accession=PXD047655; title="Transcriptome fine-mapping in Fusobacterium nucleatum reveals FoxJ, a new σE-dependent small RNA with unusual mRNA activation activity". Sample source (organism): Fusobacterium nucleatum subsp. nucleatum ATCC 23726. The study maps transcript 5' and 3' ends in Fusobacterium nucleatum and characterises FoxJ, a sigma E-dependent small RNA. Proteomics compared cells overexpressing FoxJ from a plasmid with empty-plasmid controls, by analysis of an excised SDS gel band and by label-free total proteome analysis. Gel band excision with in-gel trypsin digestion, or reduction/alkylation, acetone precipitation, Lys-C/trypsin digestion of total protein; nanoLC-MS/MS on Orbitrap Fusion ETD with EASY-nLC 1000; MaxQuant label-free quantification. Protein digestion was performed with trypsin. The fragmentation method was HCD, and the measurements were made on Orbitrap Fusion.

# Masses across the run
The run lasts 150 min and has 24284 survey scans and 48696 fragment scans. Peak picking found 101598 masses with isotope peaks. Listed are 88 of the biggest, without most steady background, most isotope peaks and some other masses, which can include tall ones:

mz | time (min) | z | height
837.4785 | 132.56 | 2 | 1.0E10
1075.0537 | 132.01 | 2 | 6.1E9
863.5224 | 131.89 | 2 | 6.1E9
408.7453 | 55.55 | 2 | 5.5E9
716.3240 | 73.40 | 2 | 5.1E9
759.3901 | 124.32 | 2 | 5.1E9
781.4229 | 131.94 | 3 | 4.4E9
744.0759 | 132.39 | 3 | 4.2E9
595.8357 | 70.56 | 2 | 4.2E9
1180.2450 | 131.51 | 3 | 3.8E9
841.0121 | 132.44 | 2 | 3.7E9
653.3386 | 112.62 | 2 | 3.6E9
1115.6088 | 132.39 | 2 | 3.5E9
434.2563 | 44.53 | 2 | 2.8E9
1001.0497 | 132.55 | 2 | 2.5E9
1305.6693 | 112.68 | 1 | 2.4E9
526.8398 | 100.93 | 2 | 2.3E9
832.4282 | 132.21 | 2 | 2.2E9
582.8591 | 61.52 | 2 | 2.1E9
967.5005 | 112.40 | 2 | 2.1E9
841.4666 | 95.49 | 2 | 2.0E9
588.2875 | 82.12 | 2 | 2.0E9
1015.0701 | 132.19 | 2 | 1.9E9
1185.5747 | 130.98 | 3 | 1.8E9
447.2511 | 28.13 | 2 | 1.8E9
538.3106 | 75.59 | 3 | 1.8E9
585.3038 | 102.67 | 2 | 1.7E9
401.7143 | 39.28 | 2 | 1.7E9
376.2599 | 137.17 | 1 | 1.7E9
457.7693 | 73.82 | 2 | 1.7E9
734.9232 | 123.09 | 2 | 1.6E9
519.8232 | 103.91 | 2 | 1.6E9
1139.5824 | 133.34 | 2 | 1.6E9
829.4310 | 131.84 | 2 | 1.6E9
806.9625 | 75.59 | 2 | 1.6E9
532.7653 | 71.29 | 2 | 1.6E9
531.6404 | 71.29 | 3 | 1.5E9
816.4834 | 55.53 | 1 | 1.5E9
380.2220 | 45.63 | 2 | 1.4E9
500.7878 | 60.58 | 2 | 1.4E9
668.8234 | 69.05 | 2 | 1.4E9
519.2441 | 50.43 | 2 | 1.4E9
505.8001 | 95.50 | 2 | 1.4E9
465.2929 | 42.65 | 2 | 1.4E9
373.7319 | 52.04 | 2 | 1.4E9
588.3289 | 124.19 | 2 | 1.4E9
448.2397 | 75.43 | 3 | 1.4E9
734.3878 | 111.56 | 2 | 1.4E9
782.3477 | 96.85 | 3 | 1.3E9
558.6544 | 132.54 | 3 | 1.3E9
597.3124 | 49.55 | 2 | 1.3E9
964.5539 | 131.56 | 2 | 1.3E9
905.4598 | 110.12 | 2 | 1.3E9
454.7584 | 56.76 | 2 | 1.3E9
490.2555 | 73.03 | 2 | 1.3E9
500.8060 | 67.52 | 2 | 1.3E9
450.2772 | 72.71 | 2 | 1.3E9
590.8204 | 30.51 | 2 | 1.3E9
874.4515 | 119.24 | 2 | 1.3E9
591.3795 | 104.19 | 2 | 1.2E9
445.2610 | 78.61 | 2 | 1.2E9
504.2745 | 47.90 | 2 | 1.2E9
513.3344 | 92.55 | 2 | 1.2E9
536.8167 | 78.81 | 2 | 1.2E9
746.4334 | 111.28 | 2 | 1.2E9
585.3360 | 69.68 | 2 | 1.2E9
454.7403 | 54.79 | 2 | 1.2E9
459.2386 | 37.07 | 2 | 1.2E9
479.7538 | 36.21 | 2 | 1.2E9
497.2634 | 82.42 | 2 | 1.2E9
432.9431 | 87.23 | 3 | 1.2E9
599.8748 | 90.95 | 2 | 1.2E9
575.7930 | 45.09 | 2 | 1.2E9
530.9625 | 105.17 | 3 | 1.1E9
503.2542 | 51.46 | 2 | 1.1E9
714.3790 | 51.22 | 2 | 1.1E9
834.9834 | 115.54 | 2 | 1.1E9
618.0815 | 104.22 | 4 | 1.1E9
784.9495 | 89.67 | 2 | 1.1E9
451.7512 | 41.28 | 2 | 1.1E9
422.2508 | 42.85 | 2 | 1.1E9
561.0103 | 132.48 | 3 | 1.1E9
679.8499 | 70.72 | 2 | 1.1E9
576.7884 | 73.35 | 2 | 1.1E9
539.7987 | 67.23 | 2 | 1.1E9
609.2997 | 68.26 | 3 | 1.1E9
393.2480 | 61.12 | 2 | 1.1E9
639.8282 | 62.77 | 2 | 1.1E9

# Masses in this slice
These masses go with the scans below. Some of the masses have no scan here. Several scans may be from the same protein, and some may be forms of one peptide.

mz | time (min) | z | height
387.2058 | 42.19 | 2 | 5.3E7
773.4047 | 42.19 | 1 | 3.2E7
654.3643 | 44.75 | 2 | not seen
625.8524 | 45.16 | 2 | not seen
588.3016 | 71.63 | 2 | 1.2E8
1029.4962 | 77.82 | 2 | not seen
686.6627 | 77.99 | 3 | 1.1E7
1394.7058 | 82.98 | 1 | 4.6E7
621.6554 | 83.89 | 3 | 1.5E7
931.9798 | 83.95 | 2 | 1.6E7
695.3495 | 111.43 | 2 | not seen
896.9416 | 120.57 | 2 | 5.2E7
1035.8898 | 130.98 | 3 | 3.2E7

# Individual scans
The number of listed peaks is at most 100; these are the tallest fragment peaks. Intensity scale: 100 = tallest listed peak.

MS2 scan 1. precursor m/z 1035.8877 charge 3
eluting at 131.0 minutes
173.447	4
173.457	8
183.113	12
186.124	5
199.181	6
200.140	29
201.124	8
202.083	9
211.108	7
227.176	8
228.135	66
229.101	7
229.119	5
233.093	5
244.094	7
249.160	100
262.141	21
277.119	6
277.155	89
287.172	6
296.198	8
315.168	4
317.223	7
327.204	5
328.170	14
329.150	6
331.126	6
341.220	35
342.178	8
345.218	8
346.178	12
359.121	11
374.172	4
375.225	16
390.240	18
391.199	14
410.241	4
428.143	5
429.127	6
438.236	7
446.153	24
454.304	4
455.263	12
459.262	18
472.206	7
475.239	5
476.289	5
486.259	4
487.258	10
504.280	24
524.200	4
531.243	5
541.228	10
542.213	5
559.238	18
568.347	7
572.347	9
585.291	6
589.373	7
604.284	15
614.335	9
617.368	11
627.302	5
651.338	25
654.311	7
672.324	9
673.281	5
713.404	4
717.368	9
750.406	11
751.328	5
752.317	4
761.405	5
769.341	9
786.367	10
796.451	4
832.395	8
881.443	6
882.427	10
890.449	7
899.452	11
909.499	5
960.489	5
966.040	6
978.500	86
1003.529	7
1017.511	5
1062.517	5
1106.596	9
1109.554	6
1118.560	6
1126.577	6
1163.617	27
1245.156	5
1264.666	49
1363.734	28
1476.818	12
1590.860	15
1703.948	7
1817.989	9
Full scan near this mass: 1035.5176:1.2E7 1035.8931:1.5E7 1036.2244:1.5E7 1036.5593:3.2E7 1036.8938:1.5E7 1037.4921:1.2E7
Fragment matches:
ion	m/z
y2	262.14
y3	375.23
y5	651.34
y6	750.41
y7	881.44
y8	978.50
y9	1106.60
y10	1163.62
y11	1264.67
y12	1363.73
y13	1476.82
y14	1590.86
y15	1703.95
y16	1817.99
y16(2+)	909.50
y17(2+)	966.04
y22(2+)	1245.16
b2	277.16
b3	390.24
b4	504.28
b5	617.37
b9	1062.52
y4-18	486.26
y8-18	960.49
b4-17	487.26
a2	249.16
a4	476.29
a5	589.37
int(IS-18)	183.11
int(GK)	186.12
int(LL-28)	199.18
int(LN-28)	200.14
int(IS)	201.12
int(SN)	202.08
int(LL)	227.18
int(LN)	228.14
int(PM)	229.10
int(DI)	229.12
int(NE)	244.09
int(FE)	277.12
int(TGK)	287.17
int(NIS)	315.17
int(NLV)	327.20
int(PMV)	328.17
int(SNE)	331.13
int(LLN)	341.22
int(NLN)	342.18
int(NED)	359.12
int(SNED)	446.15
int(LLNI)	454.30
int(LNLN)	455.26
int(NEDI)	472.21
int(PMVF)	475.24
int(PMVFE)	604.28
int(PMVFEI)	717.37
Suggested sequence: YLLNISNEDILNLNLVTGKPMVFEIDK
Probability correct: 0.99
From: 2,3-bisphosphoglycerate-dependent phosphoglycerate mutase (gpmA, Q8RFG9)

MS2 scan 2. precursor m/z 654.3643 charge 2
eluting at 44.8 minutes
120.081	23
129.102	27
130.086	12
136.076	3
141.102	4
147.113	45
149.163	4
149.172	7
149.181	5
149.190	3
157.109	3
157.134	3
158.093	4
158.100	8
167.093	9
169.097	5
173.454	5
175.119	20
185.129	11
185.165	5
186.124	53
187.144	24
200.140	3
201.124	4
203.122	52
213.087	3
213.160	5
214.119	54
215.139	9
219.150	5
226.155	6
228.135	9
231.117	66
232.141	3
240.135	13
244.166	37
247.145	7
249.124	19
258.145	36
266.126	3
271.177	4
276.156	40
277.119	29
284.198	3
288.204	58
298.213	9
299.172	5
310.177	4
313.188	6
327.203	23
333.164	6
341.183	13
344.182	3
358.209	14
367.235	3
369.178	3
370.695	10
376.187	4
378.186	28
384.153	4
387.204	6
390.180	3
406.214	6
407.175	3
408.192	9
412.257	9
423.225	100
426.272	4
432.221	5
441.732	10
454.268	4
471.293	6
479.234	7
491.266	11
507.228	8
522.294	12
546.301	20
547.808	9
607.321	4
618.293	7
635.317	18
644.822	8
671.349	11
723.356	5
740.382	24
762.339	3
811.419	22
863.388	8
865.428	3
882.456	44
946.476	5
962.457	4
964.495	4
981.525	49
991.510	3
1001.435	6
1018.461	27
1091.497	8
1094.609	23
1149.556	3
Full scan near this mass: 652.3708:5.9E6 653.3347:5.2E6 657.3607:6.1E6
Fragment matches:
ion	m/z
y1	175.12
y2	288.20
y5	546.30
y6	740.38
y6(2+)	370.70
y7	811.42
y7(2+)	406.21
y8	882.46
y8(2+)	441.73
y9	981.53
y9(2+)	491.27
y10	1094.61
y10(2+)	547.81
b2	214.12
b3	327.20
b4	426.27
y1-18	157.11
y1-17	158.09
y2-17	271.18
y3-17	358.21
y6-17	723.36
y8-17	865.43
y9-17	964.50
b3-17	310.18
a2	186.12
int(IVA)	284.20
Suggested sequence: NVIVAAH(cam)GNSLR
Probability correct: 0.75
Other contenders: something unlisted (prob. 0.25)
From: 2,3-bisphosphoglycerate-dependent phosphoglycerate mutase (gpmA, Q8RFG9), if the peptide is right

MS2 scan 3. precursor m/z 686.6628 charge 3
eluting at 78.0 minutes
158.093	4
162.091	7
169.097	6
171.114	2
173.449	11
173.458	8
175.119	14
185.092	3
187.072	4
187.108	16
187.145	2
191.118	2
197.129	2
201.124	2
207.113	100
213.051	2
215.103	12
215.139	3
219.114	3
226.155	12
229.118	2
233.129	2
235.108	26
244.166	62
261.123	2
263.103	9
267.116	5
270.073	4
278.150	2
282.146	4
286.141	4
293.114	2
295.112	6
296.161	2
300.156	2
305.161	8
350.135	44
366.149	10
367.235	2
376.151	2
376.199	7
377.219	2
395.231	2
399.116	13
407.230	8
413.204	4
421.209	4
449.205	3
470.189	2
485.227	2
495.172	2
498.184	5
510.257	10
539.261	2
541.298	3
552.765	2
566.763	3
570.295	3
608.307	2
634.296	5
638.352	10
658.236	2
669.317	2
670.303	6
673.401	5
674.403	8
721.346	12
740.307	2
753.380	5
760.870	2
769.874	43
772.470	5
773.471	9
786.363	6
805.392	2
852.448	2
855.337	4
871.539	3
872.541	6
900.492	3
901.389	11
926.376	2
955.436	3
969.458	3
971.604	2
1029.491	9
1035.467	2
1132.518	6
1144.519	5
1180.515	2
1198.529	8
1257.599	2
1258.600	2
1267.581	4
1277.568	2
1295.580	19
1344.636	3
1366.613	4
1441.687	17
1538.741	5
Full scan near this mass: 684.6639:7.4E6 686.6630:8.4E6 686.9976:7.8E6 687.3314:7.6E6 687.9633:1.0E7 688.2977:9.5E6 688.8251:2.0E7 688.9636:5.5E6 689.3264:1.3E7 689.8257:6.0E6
Fragment matches:
ion	m/z
y2	244.17
y3	407.23
y4	570.30
y6	786.36
y7	901.39
y9	1144.52
y10	1257.60
y11	1344.64
y12	1441.69
y12(2+)	721.35
y13	1538.74
y13(2+)	769.87
y14(2+)	805.39
b2	235.11
b3	350.14
b4	449.21
b10	1029.49
y2-18	226.16
y13-18(2+)	760.87
a2	207.11
a4	421.21
int(AP)	169.10
int(VA)	171.11
int(PS)	185.09
int(DV-28)	187.11
int(SI)	201.12
int(DV)	215.10
int(ID)	229.12
int(YP-28)	233.13
int(YP)	261.12
int(FD)	263.10
int(PPS)	282.15
int(DVA)	286.14
int(EY)	293.11
int(PPSI)	395.23
int(PSID)	413.20
int(N(deam)SEY)	495.17
int(PPSID)	510.26
int(PSIDK)	541.30
int(PPSIDK)	638.35
y10+i	1258.60
Suggested sequence: SFDVAPPSIDKN(deam)SEYYPK
Probability correct: 0.99
From: 2,3-bisphosphoglycerate-dependent phosphoglycerate mutase (gpmA, Q8RFG9)

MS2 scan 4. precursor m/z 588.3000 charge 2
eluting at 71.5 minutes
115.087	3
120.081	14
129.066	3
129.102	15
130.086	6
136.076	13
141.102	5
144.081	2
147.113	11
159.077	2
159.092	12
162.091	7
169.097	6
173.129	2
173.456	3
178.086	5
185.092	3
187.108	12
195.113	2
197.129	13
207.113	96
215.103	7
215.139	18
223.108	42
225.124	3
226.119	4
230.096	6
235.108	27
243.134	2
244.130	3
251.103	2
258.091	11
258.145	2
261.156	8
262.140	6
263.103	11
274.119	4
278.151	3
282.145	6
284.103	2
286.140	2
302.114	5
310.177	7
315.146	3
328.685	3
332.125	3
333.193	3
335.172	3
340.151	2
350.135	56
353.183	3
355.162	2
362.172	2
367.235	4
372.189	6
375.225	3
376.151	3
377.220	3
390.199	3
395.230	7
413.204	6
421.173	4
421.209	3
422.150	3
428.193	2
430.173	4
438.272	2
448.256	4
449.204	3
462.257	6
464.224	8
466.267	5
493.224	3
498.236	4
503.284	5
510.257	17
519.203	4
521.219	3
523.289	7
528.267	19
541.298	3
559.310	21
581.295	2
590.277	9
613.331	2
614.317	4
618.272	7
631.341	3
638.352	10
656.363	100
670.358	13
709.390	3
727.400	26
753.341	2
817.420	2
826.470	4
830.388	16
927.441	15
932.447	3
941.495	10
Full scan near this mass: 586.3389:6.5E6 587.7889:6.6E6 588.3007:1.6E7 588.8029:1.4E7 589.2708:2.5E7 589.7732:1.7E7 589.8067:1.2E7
Against scan 3, the neutral mass is about 882.38 Da lighter. The peaks in common include scan 3's b2, b3 and b4. Moved by the same mass: that scan's y9 to 262.14 (y2 here), y10 to 375.23 (y3 here), y11 to 462.26 (y4 here), y12 to 559.31 (y5 here), y13 to 656.36 (y6 here).
Fragment matches:
ion	m/z
y1	147.11
y2	262.14
y3	375.23
y4	462.26
y5	559.31
y6	656.36
y6(2+)	328.69
y7	727.40
y8	826.47
y9	941.50
b2	235.11
b3	350.14
b4	449.20
y1-18	129.10
y1-17	130.09
y2-18	244.13
y5-18	541.30
y6-18	638.35
y7-18	709.39
b3-18	332.13
a2	207.11
a4	421.21
int(AP-28)	141.10
int(AP)	169.10
int(PS)	185.09
int(DV-28)	187.11
int(PP)	195.11
int(DV)	215.10
int(FD)	263.10
int(PPS)	282.15
int(DVA)	286.14
int(APPS)	353.18
int(FDV)	362.17
int(PPSI)	395.23
int(PSID)	413.20
int(PPSID)	510.26
Imm-F	120.08
Suggested sequence: SFDVAPPSIDK
Probability correct: 0.99
From: 2,3-bisphosphoglycerate-dependent phosphoglycerate mutase (gpmA, Q8RFG9)
Another precursor seems to contribute: SYPC(cam)FGGVYK, 2+, precursor 589.27. Ions: b2 251.10, y2 310.18, y4 466.27, y5 523.29, y6 670.36, y7 830.39, y8 927.44

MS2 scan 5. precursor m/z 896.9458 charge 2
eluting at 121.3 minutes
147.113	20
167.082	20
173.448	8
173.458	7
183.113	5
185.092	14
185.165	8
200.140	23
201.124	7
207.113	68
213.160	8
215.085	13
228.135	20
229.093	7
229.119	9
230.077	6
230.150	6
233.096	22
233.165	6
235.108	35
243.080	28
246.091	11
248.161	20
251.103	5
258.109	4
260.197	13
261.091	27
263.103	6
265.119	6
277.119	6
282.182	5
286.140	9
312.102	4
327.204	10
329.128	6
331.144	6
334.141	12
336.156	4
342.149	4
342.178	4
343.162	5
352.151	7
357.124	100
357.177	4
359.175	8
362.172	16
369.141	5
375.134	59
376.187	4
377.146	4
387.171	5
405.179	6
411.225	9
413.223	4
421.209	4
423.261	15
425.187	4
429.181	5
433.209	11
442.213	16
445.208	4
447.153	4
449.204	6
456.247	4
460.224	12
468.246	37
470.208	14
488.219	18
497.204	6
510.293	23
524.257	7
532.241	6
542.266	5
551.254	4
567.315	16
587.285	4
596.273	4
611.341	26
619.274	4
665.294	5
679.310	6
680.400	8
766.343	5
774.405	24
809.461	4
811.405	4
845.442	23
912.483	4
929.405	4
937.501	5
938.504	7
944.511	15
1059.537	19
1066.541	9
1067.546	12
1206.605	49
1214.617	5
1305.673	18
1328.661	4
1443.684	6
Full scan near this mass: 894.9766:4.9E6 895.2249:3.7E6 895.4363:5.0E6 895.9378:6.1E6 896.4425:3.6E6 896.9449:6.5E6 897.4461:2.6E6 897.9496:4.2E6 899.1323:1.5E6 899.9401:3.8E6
Fragment matches:
ion	m/z
y1	147.11
y2	260.20
y3	423.26
y4	510.29
y5	611.34
y6	774.41
y7	845.44
y8	944.51
y9	1059.54
y10	1206.61
y11	1305.67
b2	261.09
b3	375.13
b4	488.22
b5	587.29
b2-18	243.08
b3-18	357.12
b4-18	470.21
a2	233.10
a4	460.22
int(LV-28)	185.17
int(NL-28)	200.14
int(AY-28)	207.11
int(LV)	213.16
int(NL)	228.14
int(AY)	235.11
int(MN)	246.09
int(SY)	251.10
int(FD)	263.10
int(YT)	265.12
int(DVA)	286.14
int(NLV)	327.20
int(YTS-18)	334.14
int(AYT)	336.16
int(YTS)	352.15
int(MNL)	359.18
int(VFD)	362.17
int(FDVA)	433.21
int(DVAY)	449.20
Suggested sequence: EMNLVFDVAYTSYLK
Probability correct: 0.99
From: 2,3-bisphosphoglycerate-dependent phosphoglycerate mutase (gpmA, Q8RFG9)

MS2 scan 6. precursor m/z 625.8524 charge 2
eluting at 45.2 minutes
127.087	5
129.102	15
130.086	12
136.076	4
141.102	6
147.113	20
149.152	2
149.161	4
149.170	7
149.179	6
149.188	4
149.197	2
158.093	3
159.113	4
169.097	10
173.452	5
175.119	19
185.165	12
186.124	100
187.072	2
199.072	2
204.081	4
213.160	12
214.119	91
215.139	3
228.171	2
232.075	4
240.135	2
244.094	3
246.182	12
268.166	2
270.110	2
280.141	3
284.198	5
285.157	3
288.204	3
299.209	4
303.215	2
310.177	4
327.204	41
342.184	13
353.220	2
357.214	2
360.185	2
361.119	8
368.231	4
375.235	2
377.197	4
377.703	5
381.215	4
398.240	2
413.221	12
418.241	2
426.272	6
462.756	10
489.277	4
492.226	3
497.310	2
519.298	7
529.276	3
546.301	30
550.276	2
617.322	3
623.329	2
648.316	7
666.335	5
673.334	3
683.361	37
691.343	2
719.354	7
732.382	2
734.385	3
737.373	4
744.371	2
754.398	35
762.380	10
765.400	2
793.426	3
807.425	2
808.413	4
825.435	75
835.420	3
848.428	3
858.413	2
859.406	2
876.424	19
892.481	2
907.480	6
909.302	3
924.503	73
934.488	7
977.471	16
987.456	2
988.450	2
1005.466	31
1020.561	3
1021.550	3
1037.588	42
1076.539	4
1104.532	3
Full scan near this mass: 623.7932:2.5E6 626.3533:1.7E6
Fragment matches:
ion	m/z
y1	175.12
y2	288.20
y3	375.24
y4	489.28
y5	546.30
y6	683.36
y6(2+)	342.18
y7	754.40
y7(2+)	377.70
y8	825.44
y8(2+)	413.22
y9	924.50
y9(2+)	462.76
y10	1037.59
y10(2+)	519.30
b2	214.12
b3	327.20
b4	426.27
b5	497.31
y1-17	158.09
y5-17	529.28
y6-17	666.34
y7-17	737.37
y8-18	807.43
y8-17	808.41
y9-17	907.48
y10-17	1020.56
b3-17	310.18
a2	186.12
a3	299.21
int(VI-28)	185.17
int(VI)	213.16
int(AAH)	280.14
int(IVA)	284.20
Suggested sequence: NVIVAAHGNSLR
Probability correct: 0.99
From: 2,3-bisphosphoglycerate-dependent phosphoglycerate mutase (gpmA, Q8RFG9)
Another precursor seems to contribute: ELREYANEVK, 2+, precursor 625.82. Ions: y1 147.11, y2 246.18, b5 691.34, b6 762.38, b7 876.42, b8 1005.47, b9 1104.53

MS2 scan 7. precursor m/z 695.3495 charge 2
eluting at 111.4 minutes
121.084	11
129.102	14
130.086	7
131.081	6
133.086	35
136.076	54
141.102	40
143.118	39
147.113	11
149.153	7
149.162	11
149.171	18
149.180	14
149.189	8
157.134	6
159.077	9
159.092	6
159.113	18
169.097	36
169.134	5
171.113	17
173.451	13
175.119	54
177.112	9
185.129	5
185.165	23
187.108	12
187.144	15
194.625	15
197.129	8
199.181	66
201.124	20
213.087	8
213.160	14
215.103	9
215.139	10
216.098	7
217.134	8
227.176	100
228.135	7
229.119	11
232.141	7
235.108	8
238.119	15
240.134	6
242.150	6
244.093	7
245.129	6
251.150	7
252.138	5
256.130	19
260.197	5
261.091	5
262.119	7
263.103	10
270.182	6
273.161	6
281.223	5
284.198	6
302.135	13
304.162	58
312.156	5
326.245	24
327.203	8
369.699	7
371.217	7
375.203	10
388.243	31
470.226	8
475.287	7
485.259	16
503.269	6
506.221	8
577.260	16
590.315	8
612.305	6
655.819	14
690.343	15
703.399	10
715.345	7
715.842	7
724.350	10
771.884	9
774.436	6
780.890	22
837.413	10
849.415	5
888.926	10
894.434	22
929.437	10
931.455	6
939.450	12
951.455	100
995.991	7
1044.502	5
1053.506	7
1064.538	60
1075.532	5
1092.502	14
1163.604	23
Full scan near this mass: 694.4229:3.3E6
Fragment matches: nothing assigned
Suggested sequence: unidentified
Seems to contain ions of: LLVLGGFLASDER, 2+, precursor 695.39. Ions: y1 175.12, b2 227.18, y2 304.16, b3 326.25, y4 506.22, y5 577.26, y6 690.34, y7 837.41, y8 894.43, y9 951.46, y10 1064.54, y11 1163.60

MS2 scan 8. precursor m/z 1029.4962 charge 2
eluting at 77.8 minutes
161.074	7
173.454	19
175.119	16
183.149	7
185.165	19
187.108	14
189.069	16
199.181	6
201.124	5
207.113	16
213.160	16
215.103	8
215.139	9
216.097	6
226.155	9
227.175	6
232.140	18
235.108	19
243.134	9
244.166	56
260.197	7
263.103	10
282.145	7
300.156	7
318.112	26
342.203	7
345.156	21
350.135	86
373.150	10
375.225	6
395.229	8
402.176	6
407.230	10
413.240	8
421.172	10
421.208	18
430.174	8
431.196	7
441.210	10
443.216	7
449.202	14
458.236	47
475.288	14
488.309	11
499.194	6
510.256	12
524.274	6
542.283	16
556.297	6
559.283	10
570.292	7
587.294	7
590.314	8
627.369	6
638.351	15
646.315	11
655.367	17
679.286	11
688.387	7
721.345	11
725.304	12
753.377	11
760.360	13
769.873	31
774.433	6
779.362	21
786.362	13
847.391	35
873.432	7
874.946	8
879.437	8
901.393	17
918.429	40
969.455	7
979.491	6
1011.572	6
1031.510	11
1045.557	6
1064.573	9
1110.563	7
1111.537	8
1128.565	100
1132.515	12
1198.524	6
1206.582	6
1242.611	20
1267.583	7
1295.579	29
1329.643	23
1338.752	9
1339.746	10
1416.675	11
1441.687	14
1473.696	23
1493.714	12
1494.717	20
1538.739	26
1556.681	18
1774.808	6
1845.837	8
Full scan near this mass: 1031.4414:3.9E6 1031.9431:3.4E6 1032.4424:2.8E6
Same neutral mass as scan 3, at another charge and at about the same time. Shared peaks include scan 3's y3, y4, y6, y7, y12, y12(2+), y13 and y13(2+).
Fragment matches:
ion	m/z
y2	244.17
y3	407.23
y4	570.29
y6	786.36
y7	901.39
y12	1441.69
y12(2+)	721.35
y13	1538.74
y13(2+)	769.87
b2	235.11
b3	350.14
b4	449.20
y2-18	226.16
b4-18	431.20
a2	207.11
a4	421.21
int(PPS)	282.15
int(PPSI)	395.23
int(PPSID)	510.26
int(PPSIDK)	638.35
Suggested sequence: SFDVAPPSIDKN(deam)SEYYPK
Probability correct: 0.90
From: 2,3-bisphosphoglycerate-dependent phosphoglycerate mutase (gpmA, Q8RFG9)

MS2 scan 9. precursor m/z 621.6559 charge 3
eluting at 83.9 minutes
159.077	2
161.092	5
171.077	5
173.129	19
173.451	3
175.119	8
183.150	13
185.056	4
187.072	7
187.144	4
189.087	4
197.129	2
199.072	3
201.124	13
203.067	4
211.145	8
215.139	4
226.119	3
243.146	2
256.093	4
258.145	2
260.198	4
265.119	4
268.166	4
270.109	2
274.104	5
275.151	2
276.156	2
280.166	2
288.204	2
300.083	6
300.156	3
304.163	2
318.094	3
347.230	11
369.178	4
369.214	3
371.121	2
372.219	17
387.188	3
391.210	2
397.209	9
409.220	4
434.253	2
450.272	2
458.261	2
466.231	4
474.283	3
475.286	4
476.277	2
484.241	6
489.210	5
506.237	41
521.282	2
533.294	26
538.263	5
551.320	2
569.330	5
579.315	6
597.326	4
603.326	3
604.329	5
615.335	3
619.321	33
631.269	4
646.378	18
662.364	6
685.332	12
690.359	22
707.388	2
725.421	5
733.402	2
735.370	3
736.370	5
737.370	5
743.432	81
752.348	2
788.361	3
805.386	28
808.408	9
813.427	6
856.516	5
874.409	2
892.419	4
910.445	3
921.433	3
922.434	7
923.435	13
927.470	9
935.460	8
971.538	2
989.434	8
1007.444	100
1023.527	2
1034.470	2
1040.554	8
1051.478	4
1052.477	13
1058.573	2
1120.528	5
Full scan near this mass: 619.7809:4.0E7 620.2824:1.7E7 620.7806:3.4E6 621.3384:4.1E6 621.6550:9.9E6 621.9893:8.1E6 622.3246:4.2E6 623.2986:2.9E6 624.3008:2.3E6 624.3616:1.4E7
Fragment matches:
ion	m/z
y2	260.20
y3	347.23
y4	476.28
y5	533.29
y6	646.38
y7	743.43
y7(2+)	372.22
y8	856.52
y9	971.54
y10	1058.57
b3	391.21
b4	506.24
b5	619.32
b6	690.36
b7	805.39
b8	892.42
b9	1007.44
b10	1120.53
y4-18	458.26
y5-18(2+)	258.15
y7-18	725.42
y10-17(2+)	521.28
b4-17	489.21
b7-17	788.36
b8-18	874.41
b9-18	989.43
a6	662.36
int(AD-28)	159.08
int(SL-28)	173.13
int(IP-28)	183.15
int(DS-18)	185.06
int(AD)	187.07
int(SL)	201.12
int(DS)	203.07
int(IP)	211.15
int(ADS-18)	256.09
int(PLG)	268.17
int(ADS)	274.10
int(DSD-18)	300.08
int(ADL)	300.16
int(DSD)	318.09
int(LADS)	387.19
int(PLGE)	397.21
int(PLGES)	484.24
int(PLGESL)	597.33
Suggested sequence: RYADLADSDIPLGESLK
Probability correct: 0.99
From: 2,3-bisphosphoglycerate-dependent phosphoglycerate mutase (gpmA, Q8RFG9)

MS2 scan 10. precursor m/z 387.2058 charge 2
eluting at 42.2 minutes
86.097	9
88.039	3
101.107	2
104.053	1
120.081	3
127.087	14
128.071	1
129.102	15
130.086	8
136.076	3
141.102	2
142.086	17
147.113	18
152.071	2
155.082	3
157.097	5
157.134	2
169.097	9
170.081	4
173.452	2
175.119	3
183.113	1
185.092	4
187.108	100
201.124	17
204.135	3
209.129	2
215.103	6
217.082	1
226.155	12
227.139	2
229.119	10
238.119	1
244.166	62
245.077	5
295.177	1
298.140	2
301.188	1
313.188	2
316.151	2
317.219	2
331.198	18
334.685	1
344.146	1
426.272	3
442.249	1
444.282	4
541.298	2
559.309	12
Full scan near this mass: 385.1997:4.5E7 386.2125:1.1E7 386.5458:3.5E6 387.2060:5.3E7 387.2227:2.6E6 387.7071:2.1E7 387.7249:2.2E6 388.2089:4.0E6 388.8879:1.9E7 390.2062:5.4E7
Fragment matches:
ion	m/z
y1	147.11
y2	244.17
y3	331.20
y4	444.28
y5	559.31
b2	215.10
y1-18	129.10
y1-17	130.09
y2-18	226.16
y2-17	227.14
y3-18	313.19
y4-18	426.27
y5-18	541.30
a1	88.04
a2	187.11
int(SP-28)	157.10
int(LS-18)	183.11
int(SP)	185.09
int(LS)	201.12
int(DL)	229.12
int(DLS-18)	298.14
int(DLS)	316.15
Imm-L/I	86.10
Imm-K	101.11
Suggested sequence: DVDLSPK
Probability correct: 0.99
From: 2,3-bisphosphoglycerate-dependent phosphoglycerate mutase (gpmA, Q8RFG9)

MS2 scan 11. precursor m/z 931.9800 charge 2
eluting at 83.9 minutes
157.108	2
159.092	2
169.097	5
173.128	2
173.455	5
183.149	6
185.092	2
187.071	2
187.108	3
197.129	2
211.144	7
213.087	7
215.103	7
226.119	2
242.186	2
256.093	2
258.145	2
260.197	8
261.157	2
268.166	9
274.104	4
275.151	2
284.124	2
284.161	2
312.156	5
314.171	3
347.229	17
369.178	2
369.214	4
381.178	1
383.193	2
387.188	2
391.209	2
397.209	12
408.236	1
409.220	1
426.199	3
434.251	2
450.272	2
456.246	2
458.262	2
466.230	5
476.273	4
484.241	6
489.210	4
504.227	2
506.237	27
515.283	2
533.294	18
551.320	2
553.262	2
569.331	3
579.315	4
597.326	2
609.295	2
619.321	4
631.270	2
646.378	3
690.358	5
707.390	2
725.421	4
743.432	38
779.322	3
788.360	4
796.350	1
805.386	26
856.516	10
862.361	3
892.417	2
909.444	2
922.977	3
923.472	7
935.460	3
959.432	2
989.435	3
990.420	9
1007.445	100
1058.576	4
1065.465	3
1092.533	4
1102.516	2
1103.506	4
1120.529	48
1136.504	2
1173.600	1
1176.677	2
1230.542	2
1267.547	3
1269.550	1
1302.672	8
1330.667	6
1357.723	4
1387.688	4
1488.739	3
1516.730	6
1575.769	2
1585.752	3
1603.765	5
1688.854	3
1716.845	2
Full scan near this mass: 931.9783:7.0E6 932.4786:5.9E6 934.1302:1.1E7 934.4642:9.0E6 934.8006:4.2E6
Same neutral mass as scan 9, at another charge and at about the same time. The peaks in common include scan 9's y2, y3, y4, y5, y6, y7, y8 and y10.
Fragment matches:
ion	m/z
y2	260.20
y3	347.23
y4	476.27
y5	533.29
y6	646.38
y7	743.43
y8	856.52
y10	1058.58
y11	1173.60
y13	1357.72
b3	391.21
b4	506.24
b5	619.32
b6	690.36
b7	805.39
b8	892.42
b9	1007.45
b9(2+)	504.23
b10	1120.53
b11(2+)	609.30
b12	1330.67
b13	1387.69
b14	1516.73
b15	1603.77
b16	1716.85
y2-18	242.19
y4-18	458.26
y5-18	515.28
y7-18	725.42
y16-18	1688.85
b4-17	489.21
b7-17	788.36
b9-18	989.44
b9-17	990.42
b10-18	1102.52
b10-17	1103.51
b15-18	1585.75
a10	1092.53
a12	1302.67
a14	1488.74
a15	1575.77
p-18(2+)	922.98
p-17(2+)	923.47
int(IP-28)	183.15
int(AD)	187.07
int(IP)	211.14
int(ADS-18)	256.09
int(PLG)	268.17
int(ADS)	274.10
int(LADS)	387.19
int(PLGE)	397.21
int(PLGES)	484.24
int(PLGESL)	597.33
Suggested sequence: RYADLADSDIPLGESLK
Probability correct: 0.99
From: 2,3-bisphosphoglycerate-dependent phosphoglycerate mutase (gpmA, Q8RFG9)

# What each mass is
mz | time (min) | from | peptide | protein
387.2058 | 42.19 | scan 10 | DVDLSPK | gpmA
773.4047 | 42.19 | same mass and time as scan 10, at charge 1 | DVDLSPK | gpmA
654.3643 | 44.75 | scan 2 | NVIVAAH(cam)GNSLR (uncertain) | gpmA, if the peptide is right
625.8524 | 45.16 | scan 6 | NVIVAAHGNSLR | gpmA
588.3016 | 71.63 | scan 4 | SFDVAPPSIDK | gpmA
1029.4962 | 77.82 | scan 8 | SFDVAPPSIDKN(deam)SEYYPK | gpmA
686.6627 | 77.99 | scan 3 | SFDVAPPSIDKN(deam)SEYYPK | gpmA
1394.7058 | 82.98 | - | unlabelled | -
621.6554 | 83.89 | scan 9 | RYADLADSDIPLGESLK | gpmA
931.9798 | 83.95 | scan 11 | RYADLADSDIPLGESLK | gpmA
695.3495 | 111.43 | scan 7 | unlabelled | -
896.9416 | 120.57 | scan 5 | EMNLVFDVAYTSYLK | gpmA
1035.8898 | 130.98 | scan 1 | YLLNISNEDILNLNLVTGKPMVFEIDK | gpmA

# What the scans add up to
- Scans 1, 3, 4, 5, 6, 8, 9, 10 and 11: 7 peptides of 2,3-bisphosphoglycerate-dependent phosphoglycerate mutase (gpmA, Q8RFG9). These scans cover residues 24-30, 44-58, 115-132, 136-152, 175-186 and 191-217 of its 228 residues. Scan 2 may belong here too.